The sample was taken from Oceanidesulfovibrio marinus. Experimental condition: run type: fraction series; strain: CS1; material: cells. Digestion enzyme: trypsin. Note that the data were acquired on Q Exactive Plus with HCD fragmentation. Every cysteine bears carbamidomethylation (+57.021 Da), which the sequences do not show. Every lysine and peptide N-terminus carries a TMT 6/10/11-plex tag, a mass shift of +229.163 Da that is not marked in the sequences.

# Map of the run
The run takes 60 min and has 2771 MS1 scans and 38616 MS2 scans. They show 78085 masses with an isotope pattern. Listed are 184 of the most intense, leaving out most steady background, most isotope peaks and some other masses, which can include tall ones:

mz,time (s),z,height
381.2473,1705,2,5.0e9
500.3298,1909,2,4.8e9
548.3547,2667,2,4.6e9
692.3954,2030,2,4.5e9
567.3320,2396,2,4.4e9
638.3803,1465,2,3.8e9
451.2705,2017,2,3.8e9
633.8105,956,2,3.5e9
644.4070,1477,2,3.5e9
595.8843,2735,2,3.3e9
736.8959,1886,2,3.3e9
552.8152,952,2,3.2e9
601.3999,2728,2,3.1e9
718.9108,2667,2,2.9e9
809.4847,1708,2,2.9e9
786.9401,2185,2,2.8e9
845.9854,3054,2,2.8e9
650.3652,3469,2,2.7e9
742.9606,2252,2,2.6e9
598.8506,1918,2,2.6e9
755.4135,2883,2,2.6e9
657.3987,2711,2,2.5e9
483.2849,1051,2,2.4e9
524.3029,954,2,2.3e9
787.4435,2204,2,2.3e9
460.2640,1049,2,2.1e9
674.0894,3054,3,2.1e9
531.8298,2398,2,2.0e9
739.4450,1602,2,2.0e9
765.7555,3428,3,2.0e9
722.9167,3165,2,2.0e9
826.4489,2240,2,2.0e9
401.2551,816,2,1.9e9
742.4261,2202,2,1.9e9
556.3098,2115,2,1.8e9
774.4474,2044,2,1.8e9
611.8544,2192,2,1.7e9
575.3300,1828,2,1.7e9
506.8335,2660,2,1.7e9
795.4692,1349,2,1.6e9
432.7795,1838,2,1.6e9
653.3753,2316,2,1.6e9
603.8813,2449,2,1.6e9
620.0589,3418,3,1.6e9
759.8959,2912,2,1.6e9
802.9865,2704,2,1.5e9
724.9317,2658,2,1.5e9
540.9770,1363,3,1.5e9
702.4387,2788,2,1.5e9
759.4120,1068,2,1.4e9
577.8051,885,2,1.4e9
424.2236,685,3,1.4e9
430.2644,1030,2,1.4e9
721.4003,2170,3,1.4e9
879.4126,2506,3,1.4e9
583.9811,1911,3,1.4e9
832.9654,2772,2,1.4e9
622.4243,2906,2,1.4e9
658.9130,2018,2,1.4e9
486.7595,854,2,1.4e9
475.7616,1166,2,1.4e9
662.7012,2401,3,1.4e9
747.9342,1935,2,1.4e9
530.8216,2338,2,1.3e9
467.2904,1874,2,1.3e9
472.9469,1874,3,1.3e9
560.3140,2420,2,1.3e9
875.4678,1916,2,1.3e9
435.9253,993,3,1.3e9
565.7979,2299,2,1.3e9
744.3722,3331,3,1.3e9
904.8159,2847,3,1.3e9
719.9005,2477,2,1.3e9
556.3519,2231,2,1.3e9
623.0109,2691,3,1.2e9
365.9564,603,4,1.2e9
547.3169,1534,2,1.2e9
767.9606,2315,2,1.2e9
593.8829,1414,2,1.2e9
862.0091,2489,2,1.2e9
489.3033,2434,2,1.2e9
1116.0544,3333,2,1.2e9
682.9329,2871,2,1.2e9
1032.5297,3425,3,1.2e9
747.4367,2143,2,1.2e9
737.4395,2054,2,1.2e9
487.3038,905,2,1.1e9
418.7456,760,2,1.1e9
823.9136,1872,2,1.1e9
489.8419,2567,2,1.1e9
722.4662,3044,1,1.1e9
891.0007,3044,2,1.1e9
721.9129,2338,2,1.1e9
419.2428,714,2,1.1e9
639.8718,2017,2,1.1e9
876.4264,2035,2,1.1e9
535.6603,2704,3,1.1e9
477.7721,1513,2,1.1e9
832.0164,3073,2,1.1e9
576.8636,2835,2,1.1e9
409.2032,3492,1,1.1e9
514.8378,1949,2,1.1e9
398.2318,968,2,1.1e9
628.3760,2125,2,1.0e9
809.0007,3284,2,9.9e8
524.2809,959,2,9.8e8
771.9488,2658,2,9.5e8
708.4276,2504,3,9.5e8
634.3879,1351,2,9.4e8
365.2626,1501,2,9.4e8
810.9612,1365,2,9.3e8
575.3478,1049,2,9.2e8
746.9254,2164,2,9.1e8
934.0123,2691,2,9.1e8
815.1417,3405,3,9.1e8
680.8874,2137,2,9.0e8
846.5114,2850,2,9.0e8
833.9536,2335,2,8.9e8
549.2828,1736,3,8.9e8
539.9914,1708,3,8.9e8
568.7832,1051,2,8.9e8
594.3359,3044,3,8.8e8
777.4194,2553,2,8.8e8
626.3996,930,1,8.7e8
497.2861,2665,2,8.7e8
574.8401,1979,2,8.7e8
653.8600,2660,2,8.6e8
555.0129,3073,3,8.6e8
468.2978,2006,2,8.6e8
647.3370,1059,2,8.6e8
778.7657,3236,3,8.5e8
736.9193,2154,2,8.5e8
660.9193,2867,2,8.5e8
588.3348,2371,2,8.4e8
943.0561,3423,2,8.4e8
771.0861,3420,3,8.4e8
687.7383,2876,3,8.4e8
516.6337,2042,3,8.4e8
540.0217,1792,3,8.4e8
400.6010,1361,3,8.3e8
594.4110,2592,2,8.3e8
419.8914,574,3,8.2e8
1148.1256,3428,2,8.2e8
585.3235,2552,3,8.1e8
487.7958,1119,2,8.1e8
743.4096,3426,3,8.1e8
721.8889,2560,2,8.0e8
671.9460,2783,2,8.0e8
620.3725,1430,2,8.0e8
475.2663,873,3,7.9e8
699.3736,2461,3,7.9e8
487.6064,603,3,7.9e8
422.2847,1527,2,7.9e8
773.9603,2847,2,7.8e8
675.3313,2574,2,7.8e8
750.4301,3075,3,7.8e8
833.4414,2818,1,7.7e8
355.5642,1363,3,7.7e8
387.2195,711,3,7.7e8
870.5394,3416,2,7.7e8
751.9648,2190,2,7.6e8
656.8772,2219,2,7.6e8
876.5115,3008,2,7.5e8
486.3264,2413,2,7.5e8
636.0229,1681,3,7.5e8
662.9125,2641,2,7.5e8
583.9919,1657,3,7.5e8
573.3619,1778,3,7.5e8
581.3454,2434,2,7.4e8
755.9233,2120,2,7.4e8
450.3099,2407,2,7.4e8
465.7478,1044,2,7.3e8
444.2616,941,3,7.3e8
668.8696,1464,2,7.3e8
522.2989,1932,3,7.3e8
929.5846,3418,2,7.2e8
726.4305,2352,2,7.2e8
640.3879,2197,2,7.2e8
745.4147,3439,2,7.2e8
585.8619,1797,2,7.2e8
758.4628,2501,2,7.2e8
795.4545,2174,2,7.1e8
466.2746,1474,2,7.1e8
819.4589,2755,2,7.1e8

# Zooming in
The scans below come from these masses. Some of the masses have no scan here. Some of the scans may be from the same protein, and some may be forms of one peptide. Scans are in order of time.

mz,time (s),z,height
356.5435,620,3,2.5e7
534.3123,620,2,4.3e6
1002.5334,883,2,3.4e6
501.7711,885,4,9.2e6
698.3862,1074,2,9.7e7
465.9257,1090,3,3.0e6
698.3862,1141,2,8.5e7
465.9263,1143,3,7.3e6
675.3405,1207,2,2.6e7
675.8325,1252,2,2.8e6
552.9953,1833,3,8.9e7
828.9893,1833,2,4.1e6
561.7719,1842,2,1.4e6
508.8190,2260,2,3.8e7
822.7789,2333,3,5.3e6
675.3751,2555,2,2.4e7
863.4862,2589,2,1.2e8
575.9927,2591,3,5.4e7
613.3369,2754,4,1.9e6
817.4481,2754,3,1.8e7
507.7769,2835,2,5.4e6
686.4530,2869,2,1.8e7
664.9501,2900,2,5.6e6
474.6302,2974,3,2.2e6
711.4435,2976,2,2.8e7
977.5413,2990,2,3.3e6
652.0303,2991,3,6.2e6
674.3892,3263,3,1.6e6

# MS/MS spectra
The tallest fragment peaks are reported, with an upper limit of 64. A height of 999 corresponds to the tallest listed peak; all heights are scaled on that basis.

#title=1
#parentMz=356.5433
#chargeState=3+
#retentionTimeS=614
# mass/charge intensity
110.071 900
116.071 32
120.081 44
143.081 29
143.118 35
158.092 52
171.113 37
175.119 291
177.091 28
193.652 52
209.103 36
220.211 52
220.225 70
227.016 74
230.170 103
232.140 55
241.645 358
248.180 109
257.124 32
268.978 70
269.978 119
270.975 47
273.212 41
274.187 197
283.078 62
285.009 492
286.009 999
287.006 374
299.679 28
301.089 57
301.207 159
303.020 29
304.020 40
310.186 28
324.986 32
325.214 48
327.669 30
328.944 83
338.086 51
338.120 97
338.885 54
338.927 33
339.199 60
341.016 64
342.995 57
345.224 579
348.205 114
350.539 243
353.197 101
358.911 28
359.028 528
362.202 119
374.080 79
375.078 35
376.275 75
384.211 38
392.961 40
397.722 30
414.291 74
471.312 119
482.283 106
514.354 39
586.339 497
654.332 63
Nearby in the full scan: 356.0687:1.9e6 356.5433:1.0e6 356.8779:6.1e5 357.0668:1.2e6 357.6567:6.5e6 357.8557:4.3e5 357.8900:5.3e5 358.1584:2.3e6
Leading candidate: AIGDHAVR
Chance of being right: 0.99
Source protein: Amidohydrolase (E8L03_07510, A0ABX6NFH0)
Interpreted peaks:
- 110.071: H immonium
- 143.118: int IG-CO
- 158.092: y(1)-NH3+
- 171.113: int IG
- 175.119: y(1)+
- 209.103: int HA
- 230.170: cleaved tag
- 241.645: y(4)++
- 273.212: a(1)+
- 274.187: y(2)+
- 301.207: b(1)+
- 327.669: y(6)++
- 345.224: y(3)+
- 350.539: prec-H2O+++
- 353.197: b(5)-H2O++
- 362.202: b(5)++
- 384.211: y(7)++
- 397.722: b(6)++
- 414.291: b(2)+
- 471.312: b(3)+
- 482.283: y(4)+
- 586.339: b(4)+
- 654.332: y(6)+

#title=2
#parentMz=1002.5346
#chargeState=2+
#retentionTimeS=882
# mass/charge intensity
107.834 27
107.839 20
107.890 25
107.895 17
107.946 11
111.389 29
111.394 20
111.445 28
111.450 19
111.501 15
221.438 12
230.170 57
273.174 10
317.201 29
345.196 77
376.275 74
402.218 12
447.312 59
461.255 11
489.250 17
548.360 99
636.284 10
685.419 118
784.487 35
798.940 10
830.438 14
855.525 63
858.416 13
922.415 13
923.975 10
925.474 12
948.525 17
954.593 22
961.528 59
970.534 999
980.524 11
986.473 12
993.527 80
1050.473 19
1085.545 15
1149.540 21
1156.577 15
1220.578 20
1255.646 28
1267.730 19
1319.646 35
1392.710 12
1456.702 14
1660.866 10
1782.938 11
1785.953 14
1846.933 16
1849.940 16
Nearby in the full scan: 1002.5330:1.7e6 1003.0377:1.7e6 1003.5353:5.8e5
Leading candidate: DGSM[Oxidation]TGQQVAVHTAK
Chance of being right: 0.99
Source protein: Uncharacterized protein (E8L03_08700, A0ABX6NEH1)
Interpreted peaks:
- 230.170: cleaved tag
- 317.201: a(1)+
- 345.196: b(1)+
- 376.275: y(1)+
- 402.218: b(2)+
- 447.312: y(2)+
- 461.255: a(3)+
- 489.250: b(3)+
- 548.360: y(3)+
- 636.284: b(4)+
- 685.419: y(4)+
- 784.487: y(5)+
- 830.438: y(14)++
- 855.525: y(6)+
- 858.416: b(7)-CH4SO+
- 922.415: b(7)+
- 954.593: y(7)+
- 970.534: prec-CH4SO++
- 986.473: b(8)-CH4SO+
- 993.527: prec-H2O++
- 1050.473: b(8)+
- 1085.545: b(9)-CH4SO+
- 1149.540: b(9)+
- 1156.577: b(10)-CH4SO+
- 1220.578: b(10)+
- 1255.646: b(11)-CH4SO+
- 1267.730: y(10)+
- 1319.646: b(11)+
- 1392.710: b(12)-CH4SO+
- 1456.702: b(12)+

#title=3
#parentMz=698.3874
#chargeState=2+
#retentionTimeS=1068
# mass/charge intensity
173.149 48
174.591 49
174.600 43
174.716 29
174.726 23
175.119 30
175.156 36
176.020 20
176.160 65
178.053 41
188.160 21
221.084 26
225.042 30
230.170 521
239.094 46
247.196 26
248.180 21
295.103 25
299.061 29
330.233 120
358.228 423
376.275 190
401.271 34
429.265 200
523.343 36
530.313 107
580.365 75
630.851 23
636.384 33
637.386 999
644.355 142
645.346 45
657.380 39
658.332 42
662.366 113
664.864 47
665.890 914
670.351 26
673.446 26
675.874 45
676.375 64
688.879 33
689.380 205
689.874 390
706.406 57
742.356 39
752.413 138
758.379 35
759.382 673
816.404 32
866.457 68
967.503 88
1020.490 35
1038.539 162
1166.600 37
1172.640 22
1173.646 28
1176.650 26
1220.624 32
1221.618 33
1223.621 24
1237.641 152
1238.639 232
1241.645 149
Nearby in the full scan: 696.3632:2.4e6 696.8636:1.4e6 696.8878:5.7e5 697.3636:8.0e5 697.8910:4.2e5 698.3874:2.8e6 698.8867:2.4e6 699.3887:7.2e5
Leading candidate: QASQDGFGK
Chance of being right: 0.98
Source protein: NAD(P)-dependent oxidoreductase (DQK91_14375, A0A6P1ZEQ8)
Interpreted peaks:
- 230.170: cleaved tag
- 330.233: a(1)+
- 358.228: b(1)+
- 376.275: y(1)+
- 401.271: a(2)+
- 429.265: b(2)+
- 580.365: y(3)+
- 637.386: y(4)+
- 644.355: b(4)+
- 689.380: prec-H2O++
- 689.874: prec-NH3++
- 742.356: b(5)-NH3+
- 752.413: y(5)+
- 759.382: b(5)+
- 816.404: b(6)+
- 967.503: y(7)+
- 1020.490: b(8)+
- 1038.539: y(8)+

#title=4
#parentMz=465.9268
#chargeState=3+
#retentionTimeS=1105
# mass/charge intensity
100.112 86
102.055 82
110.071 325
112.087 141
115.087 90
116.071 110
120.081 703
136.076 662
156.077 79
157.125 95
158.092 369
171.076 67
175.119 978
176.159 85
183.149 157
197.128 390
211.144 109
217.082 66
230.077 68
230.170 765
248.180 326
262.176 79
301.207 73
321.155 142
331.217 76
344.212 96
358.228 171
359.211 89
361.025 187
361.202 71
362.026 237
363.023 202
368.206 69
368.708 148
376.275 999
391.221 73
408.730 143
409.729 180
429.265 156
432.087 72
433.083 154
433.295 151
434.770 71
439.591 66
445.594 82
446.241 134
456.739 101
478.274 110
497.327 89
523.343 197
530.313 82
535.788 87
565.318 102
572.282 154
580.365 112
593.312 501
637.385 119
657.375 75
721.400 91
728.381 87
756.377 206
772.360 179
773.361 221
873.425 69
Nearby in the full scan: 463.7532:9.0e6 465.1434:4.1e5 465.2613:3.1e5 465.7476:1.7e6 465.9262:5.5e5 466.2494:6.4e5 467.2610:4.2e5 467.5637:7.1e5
The same neutral mass as scan 3, in a different charge state. Recurring here: that scan's b(1)+, b(2)+, y(1)+, y(3)+ and y(4)+.
Leading candidate: QASQDGFGK
Chance of being right: 0.99
Source protein: NAD(P)-dependent oxidoreductase (DQK91_14375, A0A6P1ZEQ8)
Interpreted peaks:
- 120.081: F immonium
- 230.170: cleaved tag
- 358.228: b(1)+
- 376.275: y(1)+
- 429.265: b(2)+
- 433.295: y(2)+
- 580.365: y(3)+
- 637.385: y(4)+

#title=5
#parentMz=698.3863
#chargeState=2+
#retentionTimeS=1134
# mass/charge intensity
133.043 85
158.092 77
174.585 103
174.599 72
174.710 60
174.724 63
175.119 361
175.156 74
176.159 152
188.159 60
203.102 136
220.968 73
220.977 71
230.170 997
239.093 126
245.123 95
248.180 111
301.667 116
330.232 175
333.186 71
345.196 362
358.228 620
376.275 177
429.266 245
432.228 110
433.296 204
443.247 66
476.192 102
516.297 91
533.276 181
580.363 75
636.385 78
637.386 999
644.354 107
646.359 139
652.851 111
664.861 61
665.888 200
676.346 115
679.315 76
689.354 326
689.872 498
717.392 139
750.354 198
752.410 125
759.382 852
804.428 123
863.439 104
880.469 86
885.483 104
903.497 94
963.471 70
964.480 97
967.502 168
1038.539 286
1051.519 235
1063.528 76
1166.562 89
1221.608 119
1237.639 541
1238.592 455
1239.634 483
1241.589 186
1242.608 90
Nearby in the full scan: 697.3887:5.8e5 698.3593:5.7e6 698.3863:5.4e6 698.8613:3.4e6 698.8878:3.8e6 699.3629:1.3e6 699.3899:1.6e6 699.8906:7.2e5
The same neutral mass as scan 4, at another charge and at about the same time. Shared peaks include that scan's b(1)+, b(2)+, y(1)+, y(2)+, y(3)+ and y(4)+.
Leading candidate: QASQDGFGK
Chance of being right: 0.99
Source protein: NAD(P)-dependent oxidoreductase (DQK91_14375, A0A6P1ZEQ8)
Interpreted peaks:
- 230.170: cleaved tag
- 330.232: a(1)+
- 358.228: b(1)+
- 376.275: y(1)+
- 429.266: b(2)+
- 432.228: y(6)-NH3++
- 433.296: y(2)+
- 516.297: b(3)+
- 580.363: y(3)+
- 637.386: y(4)+
- 644.354: b(4)+
- 689.872: prec-NH3++
- 752.410: y(5)+
- 759.382: b(5)+
- 863.439: y(6)-NH3+
- 880.469: y(6)+
- 963.471: b(7)+
- 967.502: y(7)+
- 1038.539: y(8)+
Apparently also in the isolation window: DSTIASVCASR [z=2] - y(1)+ 175.119, y(3)+ 333.186, b(3)+ 533.276, b(4)+ 646.359, y(6)+ 679.315, b(5)+ 717.392, y(7)+ 750.354, b(6)+ 804.428, b(7)+ 903.497, y(9)+ 964.480, y(10)+ 1051.519, b(8)+ 1063.528

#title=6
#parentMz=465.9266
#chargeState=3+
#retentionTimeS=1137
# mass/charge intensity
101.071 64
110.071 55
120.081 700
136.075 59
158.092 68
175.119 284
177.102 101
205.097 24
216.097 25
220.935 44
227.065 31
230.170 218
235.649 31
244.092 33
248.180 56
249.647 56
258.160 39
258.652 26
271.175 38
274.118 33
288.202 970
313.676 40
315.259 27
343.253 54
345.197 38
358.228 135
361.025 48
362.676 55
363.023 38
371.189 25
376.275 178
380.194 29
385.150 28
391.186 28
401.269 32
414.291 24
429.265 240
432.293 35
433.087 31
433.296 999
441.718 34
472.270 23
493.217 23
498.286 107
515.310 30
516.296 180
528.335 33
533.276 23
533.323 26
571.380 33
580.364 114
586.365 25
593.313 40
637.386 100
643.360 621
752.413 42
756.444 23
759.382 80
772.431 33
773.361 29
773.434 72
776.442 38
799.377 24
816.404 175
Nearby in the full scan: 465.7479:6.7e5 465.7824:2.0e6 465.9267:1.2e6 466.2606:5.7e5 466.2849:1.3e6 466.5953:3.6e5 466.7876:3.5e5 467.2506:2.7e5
Same neutral mass as scan 5, in a different charge state and at about the same time. Recurring here: scan 5's b(2)+, b(3)+, b(5)+, y(1)+, y(2)+, y(3)+, y(4)+ and y(5)+.
Leading candidate: QASQDGFGK
Chance of being right: 0.99
Source protein: NAD(P)-dependent oxidoreductase (DQK91_14375, A0A6P1ZEQ8)
Interpreted peaks:
- 101.071: Q immonium
- 120.081: F immonium
- 177.102: int GF-CO
- 205.097: int GF
- 216.097: int SQ
- 230.170: cleaved tag
- 244.092: int QD
- 358.228: b(1)+
- 376.275: y(1)+
- 401.269: a(2)+
- 429.265: b(2)+
- 433.296: y(2)+
- 498.286: b(3)-H2O+
- 516.296: b(3)+
- 580.364: y(3)+
- 637.386: y(4)+
- 752.413: y(5)+
- 759.382: b(5)+
- 799.377: b(6)-NH3+
- 816.404: b(6)+

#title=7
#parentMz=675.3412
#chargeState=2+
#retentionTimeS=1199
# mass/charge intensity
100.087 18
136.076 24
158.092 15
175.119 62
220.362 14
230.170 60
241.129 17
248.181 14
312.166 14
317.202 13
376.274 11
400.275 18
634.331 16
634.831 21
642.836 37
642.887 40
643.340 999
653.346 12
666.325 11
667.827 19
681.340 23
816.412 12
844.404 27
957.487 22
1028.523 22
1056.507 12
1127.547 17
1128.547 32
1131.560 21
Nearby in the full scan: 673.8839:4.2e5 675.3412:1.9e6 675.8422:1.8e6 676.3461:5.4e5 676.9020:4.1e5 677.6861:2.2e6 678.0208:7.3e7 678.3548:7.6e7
Leading candidate: SSNYYLAM[Oxidation]R
Chance of being right: 0.90
Source protein: Uncharacterized protein (E8L03_08700, A0ABX6NEH1)
Interpreted peaks:
- 136.076: Y immonium
- 158.092: y(1)-NH3+
- 175.119: y(1)+
- 230.170: cleaved tag
- 317.202: b(1)+
- 643.340: prec-CH4SO++
- 653.346: a(4)+
- 681.340: b(4)+
- 816.412: a(5)+
- 844.404: b(5)+
- 957.487: b(6)+
- 1028.523: b(7)+

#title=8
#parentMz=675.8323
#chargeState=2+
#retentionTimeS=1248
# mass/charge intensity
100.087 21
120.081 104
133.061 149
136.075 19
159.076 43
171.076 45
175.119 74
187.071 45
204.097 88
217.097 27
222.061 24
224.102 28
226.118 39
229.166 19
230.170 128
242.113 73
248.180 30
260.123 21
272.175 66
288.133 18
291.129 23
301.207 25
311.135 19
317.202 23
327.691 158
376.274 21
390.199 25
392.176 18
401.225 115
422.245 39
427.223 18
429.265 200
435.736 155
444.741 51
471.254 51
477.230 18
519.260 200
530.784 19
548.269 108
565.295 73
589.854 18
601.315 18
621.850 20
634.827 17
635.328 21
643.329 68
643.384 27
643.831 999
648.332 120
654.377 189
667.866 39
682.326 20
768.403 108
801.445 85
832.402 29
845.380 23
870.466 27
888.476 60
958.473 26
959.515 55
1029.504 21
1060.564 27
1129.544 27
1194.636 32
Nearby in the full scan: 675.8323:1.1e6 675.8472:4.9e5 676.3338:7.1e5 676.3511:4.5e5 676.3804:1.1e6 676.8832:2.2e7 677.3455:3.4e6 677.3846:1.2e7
Against scan 7, this peptide measures about 0.98 Da heavier. The peaks in common include scan 7's b(1)+ and y(1)+. Moved by the same mass: that scan's b(4)+ to 682.326, b(5)+ to 845.380, b(6)+ to 958.473, b(7)+ to 1029.504.
Leading candidate: SSN[Deamidated]YYLAM[Oxidation]R
Chance of being right: 0.80
Source protein: Uncharacterized protein (E8L03_08700, A0ABX6NEH1), if the peptide is right
Interpreted peaks:
- 136.075: Y immonium
- 175.119: y(1)+
- 230.170: cleaved tag
- 317.202: b(1)+
- 519.260: b(3)+
- 643.831: prec-CH4SO++
- 682.326: b(4)+
- 768.403: y(6)-CH4SO+
- 832.402: y(6)+
- 845.380: b(5)+
- 958.473: b(6)+
- 1029.504: b(7)+

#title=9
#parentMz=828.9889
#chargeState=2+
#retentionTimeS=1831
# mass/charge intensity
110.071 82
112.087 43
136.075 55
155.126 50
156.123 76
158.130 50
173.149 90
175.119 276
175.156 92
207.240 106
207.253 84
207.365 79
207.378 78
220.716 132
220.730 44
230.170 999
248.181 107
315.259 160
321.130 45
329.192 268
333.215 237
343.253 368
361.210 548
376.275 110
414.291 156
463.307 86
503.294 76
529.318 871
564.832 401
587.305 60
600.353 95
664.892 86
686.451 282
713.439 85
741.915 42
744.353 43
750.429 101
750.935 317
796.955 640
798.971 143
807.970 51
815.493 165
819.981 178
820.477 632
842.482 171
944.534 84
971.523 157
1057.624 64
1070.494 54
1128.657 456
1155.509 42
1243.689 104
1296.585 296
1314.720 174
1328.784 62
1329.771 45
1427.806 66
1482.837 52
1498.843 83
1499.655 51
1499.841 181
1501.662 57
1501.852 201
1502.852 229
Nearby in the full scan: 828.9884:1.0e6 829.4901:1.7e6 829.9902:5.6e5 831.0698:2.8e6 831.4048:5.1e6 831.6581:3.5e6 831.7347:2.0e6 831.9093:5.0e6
Leading candidate: LADALEEKPGR
Chance of being right: 0.99
Source protein: EAL domain-containing protein (E8L03_15820, A0ABX6NI41)
Interpreted peaks:
- 112.087: R-NH3 immonium
- 175.119: y(1)+
- 230.170: cleaved tag
- 315.259: a(1)+
- 329.192: y(3)+
- 343.253: b(1)+
- 414.291: b(2)+
- 529.318: b(3)+
- 564.832: y(8)++
- 600.353: b(4)+
- 664.892: b(8)++
- 686.451: y(4)+
- 713.439: b(5)+
- 815.493: y(5)+
- 819.981: prec-H2O++
- 820.477: prec-NH3++
- 842.482: b(6)+
- 944.534: y(6)+
- 971.523: b(7)+
- 1057.624: y(7)+
- 1128.657: y(8)+
- 1243.689: y(9)+
- 1314.720: y(10)+
- 1328.784: b(8)+
Apparently also in the isolation window: MPEMSGYEVTQR [z=2] - y(4)+ 503.294, b(3)+ 587.305, y(9)+ 1070.494, y(11)+ 1296.585

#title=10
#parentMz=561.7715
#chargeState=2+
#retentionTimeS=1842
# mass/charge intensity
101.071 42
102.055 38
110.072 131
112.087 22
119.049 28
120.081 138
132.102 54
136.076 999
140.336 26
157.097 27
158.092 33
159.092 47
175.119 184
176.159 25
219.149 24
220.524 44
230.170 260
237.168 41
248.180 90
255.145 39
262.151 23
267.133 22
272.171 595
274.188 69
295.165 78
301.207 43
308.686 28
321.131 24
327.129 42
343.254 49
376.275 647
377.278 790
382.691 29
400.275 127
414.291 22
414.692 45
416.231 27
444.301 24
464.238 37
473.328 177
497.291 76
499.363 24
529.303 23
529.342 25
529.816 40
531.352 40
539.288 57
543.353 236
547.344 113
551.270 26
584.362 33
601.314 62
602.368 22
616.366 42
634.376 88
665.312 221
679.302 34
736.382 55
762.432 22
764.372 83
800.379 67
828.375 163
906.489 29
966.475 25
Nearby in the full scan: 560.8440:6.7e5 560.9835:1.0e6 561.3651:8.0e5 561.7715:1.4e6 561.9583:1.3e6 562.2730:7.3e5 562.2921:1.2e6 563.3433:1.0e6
Leading candidate: M[Oxidation]SSNYYL
Chance of being right: 0.65
Source protein: Uncharacterized protein (E8L03_08700, A0ABX6NEH1), if the peptide is right
Interpreted peaks:
- 132.102: y(1)+
- 136.076: Y immonium
- 230.170: cleaved tag
- 295.165: y(2)+
- 464.238: b(2)+
- 551.270: b(3)+
- 601.314: b(4)-CH4SO+
- 665.312: b(4)+
- 764.372: b(5)-CH4SO+
- 800.379: a(5)+
- 828.375: b(5)+

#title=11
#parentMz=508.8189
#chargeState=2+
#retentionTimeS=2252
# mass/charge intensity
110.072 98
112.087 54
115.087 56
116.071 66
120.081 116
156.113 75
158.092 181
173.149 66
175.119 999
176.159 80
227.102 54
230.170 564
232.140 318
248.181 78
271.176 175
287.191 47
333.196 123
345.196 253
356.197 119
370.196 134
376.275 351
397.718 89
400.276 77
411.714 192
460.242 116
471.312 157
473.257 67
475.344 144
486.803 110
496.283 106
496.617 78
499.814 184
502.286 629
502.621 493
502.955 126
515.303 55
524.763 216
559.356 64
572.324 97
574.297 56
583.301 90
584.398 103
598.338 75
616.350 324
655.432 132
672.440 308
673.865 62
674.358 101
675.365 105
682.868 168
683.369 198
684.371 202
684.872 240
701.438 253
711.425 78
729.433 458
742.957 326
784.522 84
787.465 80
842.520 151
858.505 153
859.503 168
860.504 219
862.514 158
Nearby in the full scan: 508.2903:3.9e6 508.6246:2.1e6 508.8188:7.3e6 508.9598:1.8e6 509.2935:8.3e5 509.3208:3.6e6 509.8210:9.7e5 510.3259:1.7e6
Leading candidate: DLGTLLR
Chance of being right: 0.99
Source protein: Amidohydrolase (E8L03_07510, A0ABX6NFH0)
Interpreted peaks:
- 112.087: R-NH3 immonium
- 158.092: y(1)-NH3+
- 175.119: y(1)+
- 230.170: cleaved tag
- 271.176: y(2)-NH3+
- 345.196: b(1)+
- 499.814: prec-H2O++
- 515.303: b(3)+
- 559.356: y(5)+
- 598.338: b(4)-H2O+
- 616.350: b(4)+
- 672.440: y(6)+
- 701.438: a(5)+
- 711.425: b(5)-H2O+
- 729.433: b(5)+
- 842.520: b(6)+

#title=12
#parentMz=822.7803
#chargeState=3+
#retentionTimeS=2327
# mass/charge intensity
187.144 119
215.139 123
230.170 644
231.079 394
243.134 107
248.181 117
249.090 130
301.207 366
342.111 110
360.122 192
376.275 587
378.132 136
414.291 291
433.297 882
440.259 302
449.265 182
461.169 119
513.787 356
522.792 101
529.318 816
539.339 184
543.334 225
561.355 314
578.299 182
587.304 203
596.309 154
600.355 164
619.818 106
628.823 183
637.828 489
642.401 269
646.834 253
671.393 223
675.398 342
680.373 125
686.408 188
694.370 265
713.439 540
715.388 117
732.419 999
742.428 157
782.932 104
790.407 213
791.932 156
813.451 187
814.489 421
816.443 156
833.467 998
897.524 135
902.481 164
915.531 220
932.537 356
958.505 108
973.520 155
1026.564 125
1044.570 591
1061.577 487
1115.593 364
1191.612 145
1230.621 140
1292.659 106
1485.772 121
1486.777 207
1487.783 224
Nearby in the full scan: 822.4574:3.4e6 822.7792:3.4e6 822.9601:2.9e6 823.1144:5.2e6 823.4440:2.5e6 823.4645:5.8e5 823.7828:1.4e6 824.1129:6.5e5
Leading candidate: VVDVATTEM[Oxidation]TIEVTGNQGK
Chance of being right: 0.99
Source protein: Acetolactate synthase small subunit (ilvN, A0A6M4X4Z3)
Interpreted peaks:
- 187.144: int TI-CO
- 215.139: int TI
- 230.170: cleaved tag
- 231.079: int M[Oxidation]T-H2O
- 243.134: int IE
- 249.090: int M[Oxidation]T
- 360.122: int TEM[Oxidation]-H2O
- 376.275: y(1)+
- 378.132: int TEM[Oxidation]
- 433.297: y(2)+
- 543.334: b(3)+
- 561.355: y(3)+
- 642.401: b(4)+
- 675.398: y(4)+
- 713.439: b(5)+
- 715.388: y(5)-NH3+
- 732.419: y(5)+
- 814.489: b(6)+
- 816.443: y(6)-NH3+
- 833.467: y(6)+
- 897.524: b(7)-H2O+
- 915.531: b(7)+
- 932.537: y(7)+
- 1026.564: b(8)-H2O+
- 1044.570: b(8)+
- 1061.577: y(8)+
- 1191.612: b(9)+
- 1292.659: b(10)+
- 1487.783: y(12)-CH4SO+

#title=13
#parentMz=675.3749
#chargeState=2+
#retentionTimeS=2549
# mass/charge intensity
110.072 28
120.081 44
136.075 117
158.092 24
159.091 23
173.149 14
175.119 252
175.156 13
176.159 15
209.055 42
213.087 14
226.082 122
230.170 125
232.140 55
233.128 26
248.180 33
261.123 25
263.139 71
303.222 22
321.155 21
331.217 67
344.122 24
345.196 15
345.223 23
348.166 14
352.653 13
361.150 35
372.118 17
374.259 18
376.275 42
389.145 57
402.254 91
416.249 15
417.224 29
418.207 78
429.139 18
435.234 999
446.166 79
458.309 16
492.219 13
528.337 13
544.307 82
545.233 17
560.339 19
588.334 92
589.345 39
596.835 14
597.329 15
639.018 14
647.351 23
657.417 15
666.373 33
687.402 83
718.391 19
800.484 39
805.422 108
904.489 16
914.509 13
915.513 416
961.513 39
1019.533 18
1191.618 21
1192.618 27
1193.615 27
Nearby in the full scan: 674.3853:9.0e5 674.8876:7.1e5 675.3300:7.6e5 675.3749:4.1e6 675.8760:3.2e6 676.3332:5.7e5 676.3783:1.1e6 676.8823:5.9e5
Leading candidate: TAWVLDPYR
Chance of being right: 0.99
Source protein: Amidohydrolase (E8L03_07510, A0ABX6NFH0)
Interpreted peaks:
- 136.075: Y immonium
- 158.092: y(1)-NH3+
- 159.091: W immonium
- 175.119: y(1)+
- 213.087: int DP
- 230.170: cleaved tag
- 233.128: int PY-CO
- 261.123: int PY
- 303.222: a(1)+
- 321.155: y(2)-NH3+
- 331.217: b(1)+
- 374.259: a(2)+
- 402.254: b(2)+
- 417.224: y(3)-H2O+
- 418.207: y(3)-NH3+
- 435.234: y(3)+
- 560.339: a(3)+
- 588.334: b(3)+
- 666.373: prec-H2O++
- 687.402: b(4)+
- 800.484: b(5)+
- 915.513: b(6)+
- 1019.533: y(8)+

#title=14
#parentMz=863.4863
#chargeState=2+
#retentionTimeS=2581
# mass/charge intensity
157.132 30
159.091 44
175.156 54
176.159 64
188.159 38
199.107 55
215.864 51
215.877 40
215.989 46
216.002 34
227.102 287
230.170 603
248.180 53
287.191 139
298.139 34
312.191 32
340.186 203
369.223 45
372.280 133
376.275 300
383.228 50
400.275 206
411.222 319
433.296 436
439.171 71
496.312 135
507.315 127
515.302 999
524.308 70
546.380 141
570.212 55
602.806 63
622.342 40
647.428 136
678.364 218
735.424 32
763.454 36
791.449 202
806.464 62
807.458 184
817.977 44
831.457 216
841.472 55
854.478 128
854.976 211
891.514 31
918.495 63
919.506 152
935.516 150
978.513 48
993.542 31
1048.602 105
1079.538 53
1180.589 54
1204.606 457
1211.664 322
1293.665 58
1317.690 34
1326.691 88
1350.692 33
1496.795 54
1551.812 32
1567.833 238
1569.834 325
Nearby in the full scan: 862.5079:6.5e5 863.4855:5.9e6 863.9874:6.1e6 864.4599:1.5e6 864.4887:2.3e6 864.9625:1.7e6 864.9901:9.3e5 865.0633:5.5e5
Leading candidate: GIDYLQCTLGK
Chance of being right: 0.99
Source protein: NAD(P)-dependent oxidoreductase (DQK91_14375, A0A6P1ZEQ8)
Interpreted peaks:
- 230.170: cleaved tag
- 287.191: b(1)+
- 372.280: a(2)+
- 376.275: y(1)+
- 400.275: b(2)+
- 433.296: y(2)+
- 515.302: b(3)+
- 546.380: y(3)+
- 647.428: y(4)+
- 678.364: b(4)+
- 763.454: a(5)+
- 791.449: b(5)+
- 807.458: y(5)+
- 854.478: prec-H2O++
- 854.976: prec-NH3++
- 891.514: a(6)+
- 918.495: y(6)-NH3+
- 919.506: b(6)+
- 935.516: y(6)+
- 1048.602: y(7)+
- 1079.538: b(7)+
- 1180.589: b(8)+
- 1211.664: y(8)+
- 1293.665: b(9)+
- 1326.691: y(9)+
- 1350.692: b(10)+

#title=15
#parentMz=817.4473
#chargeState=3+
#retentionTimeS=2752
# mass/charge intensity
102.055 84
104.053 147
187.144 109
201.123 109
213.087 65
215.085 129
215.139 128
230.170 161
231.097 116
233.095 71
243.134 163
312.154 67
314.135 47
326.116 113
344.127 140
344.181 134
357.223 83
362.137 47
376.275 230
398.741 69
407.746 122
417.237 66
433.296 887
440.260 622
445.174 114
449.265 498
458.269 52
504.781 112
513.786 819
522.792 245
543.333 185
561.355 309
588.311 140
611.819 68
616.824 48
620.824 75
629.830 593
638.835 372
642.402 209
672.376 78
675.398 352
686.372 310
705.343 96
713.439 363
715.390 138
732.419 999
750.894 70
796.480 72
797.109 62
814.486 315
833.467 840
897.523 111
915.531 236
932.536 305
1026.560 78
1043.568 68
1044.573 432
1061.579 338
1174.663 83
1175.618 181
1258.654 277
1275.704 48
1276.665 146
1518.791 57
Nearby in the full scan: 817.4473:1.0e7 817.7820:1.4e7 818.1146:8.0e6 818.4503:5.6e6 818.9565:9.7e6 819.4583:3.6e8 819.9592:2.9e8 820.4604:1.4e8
Relative to scan 12, this peptide measures about 16.00 Da lighter. Shared peaks include scan 12's y(1)+, y(2)+, y(3)+, y(4)+, y(5)+, y(6)+, y(7)+ and y(8)+. Shifted by that mass: scan 12's b(9)+ to 1175.618, b(10)+ to 1276.665.
Leading candidate: VVDVATTEMTIEVTGNQGK
Chance of being right: 0.99
Source protein: Acetolactate synthase small subunit (ilvN, A0A6M4X4Z3)
Interpreted peaks:
- 102.055: E immonium
- 104.053: M immonium
- 187.144: int TI-CO
- 201.123: int VT
- 213.087: int TE-H2O
- 215.085: int MT-H2O
- 215.139: int TI
- 230.170: cleaved tag
- 231.097: int TE
- 233.095: int MT
- 243.134: int IE
- 344.127: int TEM-H2O
- 344.181: int TIE
- 362.137: int TEM
- 376.275: y(1)+
- 417.237: y(6)++
- 433.296: y(2)+
- 543.333: b(3)+
- 561.355: y(3)+
- 642.402: b(4)+
- 675.398: y(4)+
- 713.439: b(5)+
- 715.390: y(5)-NH3+
- 732.419: y(5)+
- 796.480: b(6)-H2O+
- 814.486: b(6)+
- 833.467: y(6)+
- 897.523: b(7)-H2O+
- 915.531: b(7)+
- 932.536: y(7)+
- 1026.560: b(8)-H2O+
- 1043.568: y(8)-H2O+
- 1044.573: b(8)+
- 1061.579: y(8)+
- 1174.663: y(9)+
- 1175.618: b(9)+
- 1258.654: b(10)-H2O+
- 1275.704: y(10)+
- 1276.665: b(10)+
- 1518.791: b(12)+

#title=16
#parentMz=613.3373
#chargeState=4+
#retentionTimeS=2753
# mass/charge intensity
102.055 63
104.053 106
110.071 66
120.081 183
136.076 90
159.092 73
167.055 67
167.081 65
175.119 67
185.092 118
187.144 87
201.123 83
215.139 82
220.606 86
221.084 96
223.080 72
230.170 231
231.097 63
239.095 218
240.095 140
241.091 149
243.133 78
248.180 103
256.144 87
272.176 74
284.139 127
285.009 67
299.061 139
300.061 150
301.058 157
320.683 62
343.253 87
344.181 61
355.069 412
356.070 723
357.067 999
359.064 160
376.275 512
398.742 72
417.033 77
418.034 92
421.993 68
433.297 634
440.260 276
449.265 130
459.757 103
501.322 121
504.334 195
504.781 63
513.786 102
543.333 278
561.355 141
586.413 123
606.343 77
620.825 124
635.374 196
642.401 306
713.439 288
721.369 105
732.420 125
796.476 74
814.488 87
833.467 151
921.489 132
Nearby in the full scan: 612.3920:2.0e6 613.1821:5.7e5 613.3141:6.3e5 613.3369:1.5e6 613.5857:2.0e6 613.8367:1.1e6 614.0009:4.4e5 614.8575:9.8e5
Same neutral mass as scan 15, at another charge and at about the same time. Shared peaks include that scan's b(4)+, b(5)+, b(6)+, y(1)+, y(2)+, y(3)+, y(5)+ and y(6)+.
Leading candidate: VVDVATTEMTIEVTGNQGK
Chance of being right: 0.99
Source protein: Acetolactate synthase small subunit (ilvN, A0A6M4X4Z3)
Interpreted peaks:
- 102.055: E immonium
- 104.053: M immonium
- 230.170: cleaved tag
- 344.181: int TIE
- 376.275: y(1)+
- 433.297: y(2)+
- 543.333: b(3)+
- 561.355: y(3)+
- 642.401: b(4)+
- 713.439: b(5)+
- 732.420: y(5)+
- 796.476: b(6)-H2O+
- 814.488: b(6)+
- 833.467: y(6)+

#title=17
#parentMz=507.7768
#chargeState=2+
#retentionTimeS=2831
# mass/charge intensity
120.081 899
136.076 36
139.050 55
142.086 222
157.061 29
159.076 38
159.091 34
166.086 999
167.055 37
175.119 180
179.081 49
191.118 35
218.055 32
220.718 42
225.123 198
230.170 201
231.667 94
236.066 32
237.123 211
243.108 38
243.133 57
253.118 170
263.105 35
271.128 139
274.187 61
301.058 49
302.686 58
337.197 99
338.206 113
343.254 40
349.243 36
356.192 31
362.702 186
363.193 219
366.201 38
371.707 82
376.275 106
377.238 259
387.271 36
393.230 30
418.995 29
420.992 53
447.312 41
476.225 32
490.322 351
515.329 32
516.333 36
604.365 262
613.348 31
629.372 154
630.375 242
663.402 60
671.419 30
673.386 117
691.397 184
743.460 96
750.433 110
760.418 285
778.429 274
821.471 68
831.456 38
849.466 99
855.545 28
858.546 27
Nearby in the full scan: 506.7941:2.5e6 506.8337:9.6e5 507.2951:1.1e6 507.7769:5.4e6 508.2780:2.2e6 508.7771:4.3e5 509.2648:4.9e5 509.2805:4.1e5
Leading candidate: FLNSSAF
Chance of being right: 0.99
Source protein: EAL domain-containing protein (E8L03_15820, A0ABX6NI41)
Interpreted peaks:
- 120.081: F immonium
- 159.076: int SA
- 166.086: y(1)+
- 230.170: cleaved tag
- 237.123: y(2)+
- 349.243: a(1)+
- 377.238: b(1)+
- 490.322: b(2)+
- 604.365: b(3)+
- 663.402: a(4)+
- 673.386: b(4)-H2O+
- 691.397: b(4)+
- 750.433: a(5)+
- 760.418: b(5)-H2O+
- 778.429: b(5)+
- 821.471: a(6)+
- 831.456: b(6)-H2O+
- 849.466: b(6)+

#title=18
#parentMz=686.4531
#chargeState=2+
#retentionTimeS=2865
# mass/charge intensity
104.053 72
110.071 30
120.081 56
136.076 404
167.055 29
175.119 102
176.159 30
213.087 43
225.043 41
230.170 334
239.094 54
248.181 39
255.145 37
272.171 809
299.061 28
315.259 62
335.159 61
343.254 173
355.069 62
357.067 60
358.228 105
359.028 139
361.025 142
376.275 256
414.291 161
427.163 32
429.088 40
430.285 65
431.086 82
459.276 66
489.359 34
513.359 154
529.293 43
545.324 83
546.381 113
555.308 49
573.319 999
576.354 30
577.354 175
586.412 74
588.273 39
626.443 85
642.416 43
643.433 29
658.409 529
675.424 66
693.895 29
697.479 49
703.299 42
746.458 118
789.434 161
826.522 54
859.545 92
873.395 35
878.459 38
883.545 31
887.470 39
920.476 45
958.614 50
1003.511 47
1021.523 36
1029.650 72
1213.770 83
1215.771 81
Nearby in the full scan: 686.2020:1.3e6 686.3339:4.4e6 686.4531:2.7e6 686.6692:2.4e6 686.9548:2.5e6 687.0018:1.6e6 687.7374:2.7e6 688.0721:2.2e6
Leading candidate: LAVLAEGIK
Chance of being right: 0.99
Source protein: NAD(P)-dependent oxidoreductase (DQK91_14375, A0A6P1ZEQ8)
Interpreted peaks:
- 230.170: cleaved tag
- 315.259: a(1)+
- 343.254: b(1)+
- 376.275: y(1)+
- 414.291: b(2)+
- 489.359: y(2)+
- 513.359: b(3)+
- 546.381: y(3)+
- 626.443: b(4)+
- 675.424: y(4)+
- 697.479: b(5)+
- 746.458: y(5)+
- 826.522: b(6)+
- 859.545: y(6)+
- 883.545: b(7)+
- 958.614: y(7)+
- 1029.650: y(8)+

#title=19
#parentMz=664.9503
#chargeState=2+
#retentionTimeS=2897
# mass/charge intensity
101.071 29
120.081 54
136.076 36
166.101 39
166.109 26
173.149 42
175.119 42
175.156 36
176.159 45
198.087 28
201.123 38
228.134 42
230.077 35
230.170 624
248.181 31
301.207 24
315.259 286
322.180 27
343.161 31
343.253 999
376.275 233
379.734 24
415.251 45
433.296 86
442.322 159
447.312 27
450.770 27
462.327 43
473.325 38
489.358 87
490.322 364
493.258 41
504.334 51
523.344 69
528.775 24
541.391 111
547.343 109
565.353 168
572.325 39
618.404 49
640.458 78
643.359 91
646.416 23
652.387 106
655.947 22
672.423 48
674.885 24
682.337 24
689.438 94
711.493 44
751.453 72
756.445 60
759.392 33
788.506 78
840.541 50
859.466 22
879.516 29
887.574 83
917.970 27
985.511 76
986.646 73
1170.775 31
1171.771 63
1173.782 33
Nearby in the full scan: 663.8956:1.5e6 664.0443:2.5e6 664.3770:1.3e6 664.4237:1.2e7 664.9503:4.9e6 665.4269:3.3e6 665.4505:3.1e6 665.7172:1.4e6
Leading candidate: LVVVAELK
Chance of being right: 0.99
Source protein: EAL domain-containing protein (E8L03_15820, A0ABX6NI41)
Interpreted peaks:
- 230.170: cleaved tag
- 315.259: a(1)+
- 343.253: b(1)+
- 376.275: y(1)+
- 442.322: b(2)+
- 489.358: y(2)+
- 541.391: b(3)+
- 618.404: y(3)+
- 640.458: b(4)+
- 655.947: prec-H2O++
- 689.438: y(4)+
- 711.493: b(5)+
- 788.506: y(5)+
- 840.541: b(6)+
- 887.574: y(6)+
- 986.646: y(7)+

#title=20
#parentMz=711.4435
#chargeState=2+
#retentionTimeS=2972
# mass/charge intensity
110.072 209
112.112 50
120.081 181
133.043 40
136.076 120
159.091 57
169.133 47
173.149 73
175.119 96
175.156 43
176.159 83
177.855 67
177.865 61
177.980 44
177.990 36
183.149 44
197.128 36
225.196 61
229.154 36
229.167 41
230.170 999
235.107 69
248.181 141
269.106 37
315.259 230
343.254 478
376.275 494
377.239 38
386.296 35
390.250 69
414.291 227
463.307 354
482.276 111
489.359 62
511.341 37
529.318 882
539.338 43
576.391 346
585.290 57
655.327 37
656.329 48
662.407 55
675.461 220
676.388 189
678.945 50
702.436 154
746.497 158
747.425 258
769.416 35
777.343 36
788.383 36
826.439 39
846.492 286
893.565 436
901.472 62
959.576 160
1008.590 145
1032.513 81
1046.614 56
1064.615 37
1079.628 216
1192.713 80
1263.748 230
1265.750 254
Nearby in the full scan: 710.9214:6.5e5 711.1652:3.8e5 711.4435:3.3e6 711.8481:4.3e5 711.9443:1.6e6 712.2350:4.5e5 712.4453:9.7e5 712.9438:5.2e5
Leading candidate: LADFAVLSK
Chance of being right: 0.99
Source protein: Amidohydrolase (E8L03_07510, A0ABX6NFH0)
Interpreted peaks:
- 120.081: F immonium
- 230.170: cleaved tag
- 315.259: a(1)+
- 343.254: b(1)+
- 376.275: y(1)+
- 386.296: a(2)+
- 414.291: b(2)+
- 463.307: y(2)+
- 529.318: b(3)+
- 576.391: y(3)+
- 675.461: y(4)+
- 676.388: b(4)+
- 702.436: prec-H2O++
- 746.497: y(5)+
- 747.425: b(5)+
- 846.492: b(6)+
- 893.565: y(6)+
- 959.576: b(7)+
- 1008.590: y(7)+
- 1046.614: b(8)+
- 1079.628: y(8)+

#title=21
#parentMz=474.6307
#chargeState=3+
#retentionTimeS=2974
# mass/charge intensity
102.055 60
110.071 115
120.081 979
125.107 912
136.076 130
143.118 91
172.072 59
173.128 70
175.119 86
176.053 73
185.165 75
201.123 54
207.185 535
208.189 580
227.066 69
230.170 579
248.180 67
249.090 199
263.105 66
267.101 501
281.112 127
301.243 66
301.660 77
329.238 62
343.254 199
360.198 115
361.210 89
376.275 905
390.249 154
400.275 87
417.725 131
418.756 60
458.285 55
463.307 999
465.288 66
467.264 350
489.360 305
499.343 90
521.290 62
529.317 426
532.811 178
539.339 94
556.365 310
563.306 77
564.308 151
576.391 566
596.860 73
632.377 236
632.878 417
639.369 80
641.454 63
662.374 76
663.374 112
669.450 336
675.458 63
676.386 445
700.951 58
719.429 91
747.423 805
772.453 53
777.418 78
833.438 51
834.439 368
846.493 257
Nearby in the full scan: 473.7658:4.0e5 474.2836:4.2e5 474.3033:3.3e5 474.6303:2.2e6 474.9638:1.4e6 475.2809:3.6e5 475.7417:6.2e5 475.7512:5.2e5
Same neutral mass as scan 20, in a different charge state and at about the same time. Recurring here: scan 20's b(3)+, b(4)+, b(5)+, b(6)+, y(1)+, y(2)+, y(3)+ and y(4)+.
Leading candidate: LADFAVLSK
Chance of being right: 0.99
Source protein: Amidohydrolase (E8L03_07510, A0ABX6NFH0)
Interpreted peaks:
- 120.081: F immonium
- 230.170: cleaved tag
- 343.254: b(1)+
- 376.275: y(1)+
- 463.307: y(2)+
- 529.317: b(3)+
- 576.391: y(3)+
- 675.458: y(4)+
- 676.386: b(4)+
- 719.429: a(5)+
- 747.423: b(5)+
- 846.493: b(6)+

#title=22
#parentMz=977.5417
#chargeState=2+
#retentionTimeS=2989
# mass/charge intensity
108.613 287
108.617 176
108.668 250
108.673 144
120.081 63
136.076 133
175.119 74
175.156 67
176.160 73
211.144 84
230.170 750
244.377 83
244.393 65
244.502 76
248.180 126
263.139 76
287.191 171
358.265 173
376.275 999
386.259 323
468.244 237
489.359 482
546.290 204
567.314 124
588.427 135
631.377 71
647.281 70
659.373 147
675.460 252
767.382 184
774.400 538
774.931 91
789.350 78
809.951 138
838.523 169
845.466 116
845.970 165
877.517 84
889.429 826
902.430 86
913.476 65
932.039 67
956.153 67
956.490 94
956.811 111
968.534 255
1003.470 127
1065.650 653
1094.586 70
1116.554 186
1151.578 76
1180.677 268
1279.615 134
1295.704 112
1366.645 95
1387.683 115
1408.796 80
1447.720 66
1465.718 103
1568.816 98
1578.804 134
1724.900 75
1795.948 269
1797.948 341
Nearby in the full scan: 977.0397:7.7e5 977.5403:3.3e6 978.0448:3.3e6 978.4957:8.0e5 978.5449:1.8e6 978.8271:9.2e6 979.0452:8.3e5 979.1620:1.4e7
Leading candidate: GVCLDDGGLYSVLK
Chance of being right: 0.99
Source protein: NAD(P)-dependent oxidoreductase (DQK91_14375, A0A6P1ZEQ8)
Interpreted peaks:
- 136.076: Y immonium
- 230.170: cleaved tag
- 287.191: b(1)+
- 358.265: a(2)+
- 376.275: y(1)+
- 386.259: b(2)+
- 489.359: y(2)+
- 546.290: b(3)+
- 588.427: y(3)+
- 631.377: a(4)+
- 659.373: b(4)+
- 675.460: y(4)+
- 774.400: b(5)+
- 838.523: y(5)+
- 889.429: b(6)+
- 968.534: prec-H2O++
- 1003.470: b(8)+
- 1065.650: y(8)+
- 1116.554: b(9)+
- 1180.677: y(9)+
- 1279.615: b(10)+
- 1295.704: y(10)+
- 1366.645: b(11)+
- 1408.796: y(11)+
- 1447.720: b(12)-H2O+
- 1465.718: b(12)+
- 1568.816: y(12)+
- 1578.804: b(13)+

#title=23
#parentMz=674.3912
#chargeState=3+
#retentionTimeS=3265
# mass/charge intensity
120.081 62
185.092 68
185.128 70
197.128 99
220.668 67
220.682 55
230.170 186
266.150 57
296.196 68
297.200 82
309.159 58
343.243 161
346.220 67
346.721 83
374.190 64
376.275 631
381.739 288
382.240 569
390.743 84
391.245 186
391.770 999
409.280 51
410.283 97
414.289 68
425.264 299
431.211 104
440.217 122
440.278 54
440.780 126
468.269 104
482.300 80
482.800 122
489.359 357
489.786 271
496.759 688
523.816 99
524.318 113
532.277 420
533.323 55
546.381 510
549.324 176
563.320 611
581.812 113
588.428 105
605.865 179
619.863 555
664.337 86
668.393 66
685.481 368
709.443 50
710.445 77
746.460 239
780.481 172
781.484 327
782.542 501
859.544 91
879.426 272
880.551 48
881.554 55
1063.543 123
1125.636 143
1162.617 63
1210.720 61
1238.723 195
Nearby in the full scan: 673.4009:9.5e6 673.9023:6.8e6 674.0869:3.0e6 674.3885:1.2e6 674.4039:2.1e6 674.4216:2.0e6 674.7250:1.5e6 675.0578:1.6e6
Relative to scan 18, the neutral mass is about 649.26 Da heavier. Recurring here: that scan's y(1)+, y(2)+, y(3)+, y(5)+ and y(6)+. Moved by the same mass: scan 18's b(2)+ to 1063.543 (b(8)+ here), b(3)+ to 1162.617 (b(9)+ here).
Leading candidate: M[Oxidation]VGMTNLAVLAEGIK
Chance of being right: 0.70
Not ruled out: MVGM[Oxidation]TNLAVLAEGIK (0.25)
These differ only in where the modification sits.
Source protein: NAD(P)-dependent oxidoreductase (DQK91_14375, A0A6P1ZEQ8)
Interpreted peaks for the leading candidate:
- 230.170: cleaved tag
- 376.275: y(1)+
- 489.359: y(2)+
- 546.381: y(3)+
- 664.337: b(4)+
- 746.460: y(5)+
- 859.544: y(6)+
- 879.426: b(6)+
- 1063.543: b(8)+
- 1162.617: b(9)+

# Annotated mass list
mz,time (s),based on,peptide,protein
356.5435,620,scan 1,AIGDHAVR,Amidohydrolase (A0ABX6NFH0)
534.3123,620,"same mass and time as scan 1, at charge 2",AIGDHAVR,Amidohydrolase (A0ABX6NFH0)
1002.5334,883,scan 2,DGSM[Oxidation]TGQQVAVHTAK,Uncharacterized protein (A0ABX6NEH1)
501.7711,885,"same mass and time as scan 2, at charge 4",DGSM[Oxidation]TGQQVAVHTAK,Uncharacterized protein (A0ABX6NEH1)
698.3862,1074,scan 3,QASQDGFGK,NAD(P)-dependent oxidoreductase (A0A6P1ZEQ8)
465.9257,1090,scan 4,QASQDGFGK,NAD(P)-dependent oxidoreductase (A0A6P1ZEQ8)
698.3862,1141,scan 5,QASQDGFGK,NAD(P)-dependent oxidoreductase (A0A6P1ZEQ8)
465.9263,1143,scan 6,QASQDGFGK,NAD(P)-dependent oxidoreductase (A0A6P1ZEQ8)
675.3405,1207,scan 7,SSNYYLAM[Oxidation]R,Uncharacterized protein (A0ABX6NEH1)
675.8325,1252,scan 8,SSN[Deamidated]YYLAM[Oxidation]R (uncertain),"Uncharacterized protein (A0ABX6NEH1), if the peptide is right"
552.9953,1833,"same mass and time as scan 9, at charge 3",LADALEEKPGR,EAL domain-containing protein (A0ABX6NI41)
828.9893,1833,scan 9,LADALEEKPGR,EAL domain-containing protein (A0ABX6NI41)
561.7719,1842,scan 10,M[Oxidation]SSNYYL (uncertain),"Uncharacterized protein (A0ABX6NEH1), if the peptide is right"
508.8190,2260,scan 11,DLGTLLR,Amidohydrolase (A0ABX6NFH0)
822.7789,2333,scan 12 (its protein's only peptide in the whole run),VVDVATTEM[Oxidation]TIEVTGNQGK,ilvN (rests on one peptide)
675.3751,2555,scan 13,TAWVLDPYR,Amidohydrolase (A0ABX6NFH0)
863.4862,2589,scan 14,GIDYLQCTLGK,NAD(P)-dependent oxidoreductase (A0A6P1ZEQ8)
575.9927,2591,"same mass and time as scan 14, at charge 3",GIDYLQCTLGK,NAD(P)-dependent oxidoreductase (A0A6P1ZEQ8)
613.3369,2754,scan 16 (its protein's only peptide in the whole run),VVDVATTEMTIEVTGNQGK,ilvN (rests on one peptide)
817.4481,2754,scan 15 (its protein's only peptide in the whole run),VVDVATTEMTIEVTGNQGK,ilvN (rests on one peptide)
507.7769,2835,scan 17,FLNSSAF,EAL domain-containing protein (A0ABX6NI41)
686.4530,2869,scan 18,LAVLAEGIK,NAD(P)-dependent oxidoreductase (A0A6P1ZEQ8)
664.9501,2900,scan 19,LVVVAELK,EAL domain-containing protein (A0ABX6NI41)
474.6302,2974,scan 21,LADFAVLSK,Amidohydrolase (A0ABX6NFH0)
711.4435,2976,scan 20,LADFAVLSK,Amidohydrolase (A0ABX6NFH0)
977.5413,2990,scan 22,GVCLDDGGLYSVLK,NAD(P)-dependent oxidoreductase (A0A6P1ZEQ8)
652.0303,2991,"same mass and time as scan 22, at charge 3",GVCLDDGGLYSVLK,NAD(P)-dependent oxidoreductase (A0A6P1ZEQ8)
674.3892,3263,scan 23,M[Oxidation]VGMTNLAVLAEGIK (site uncertain),NAD(P)-dependent oxidoreductase (A0A6P1ZEQ8)

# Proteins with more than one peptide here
- Scans 1, 11, 13, 20 and 21: 4 peptides of Amidohydrolase (E8L03_07510, A0ABX6NFH0). These scans cover residues 296-304, 338-352 and 500-508 of its 538 residues.
- Scans 2 and 7: 2 peptides of Uncharacterized protein (E8L03_08700, A0ABX6NEH1). These scans cover residues 2-10 and 51-65 of its 140 residues. Scans 8 and 10 may belong here too.
- Scans 3, 4, 5, 6, 14, 18, 22 and 23: 5 peptides of NAD(P)-dependent oxidoreductase (DQK91_14375, A0A6P1ZEQ8). These scans cover residues 73-86, 113-123, 175-189 and 266-274 of its 286 residues.
- Scans 9, 17 and 19: 3 peptides of EAL domain-containing protein (E8L03_15820, A0ABX6NI41). These scans cover residues 244-250, 277-284 and 345-355 of its 407 residues.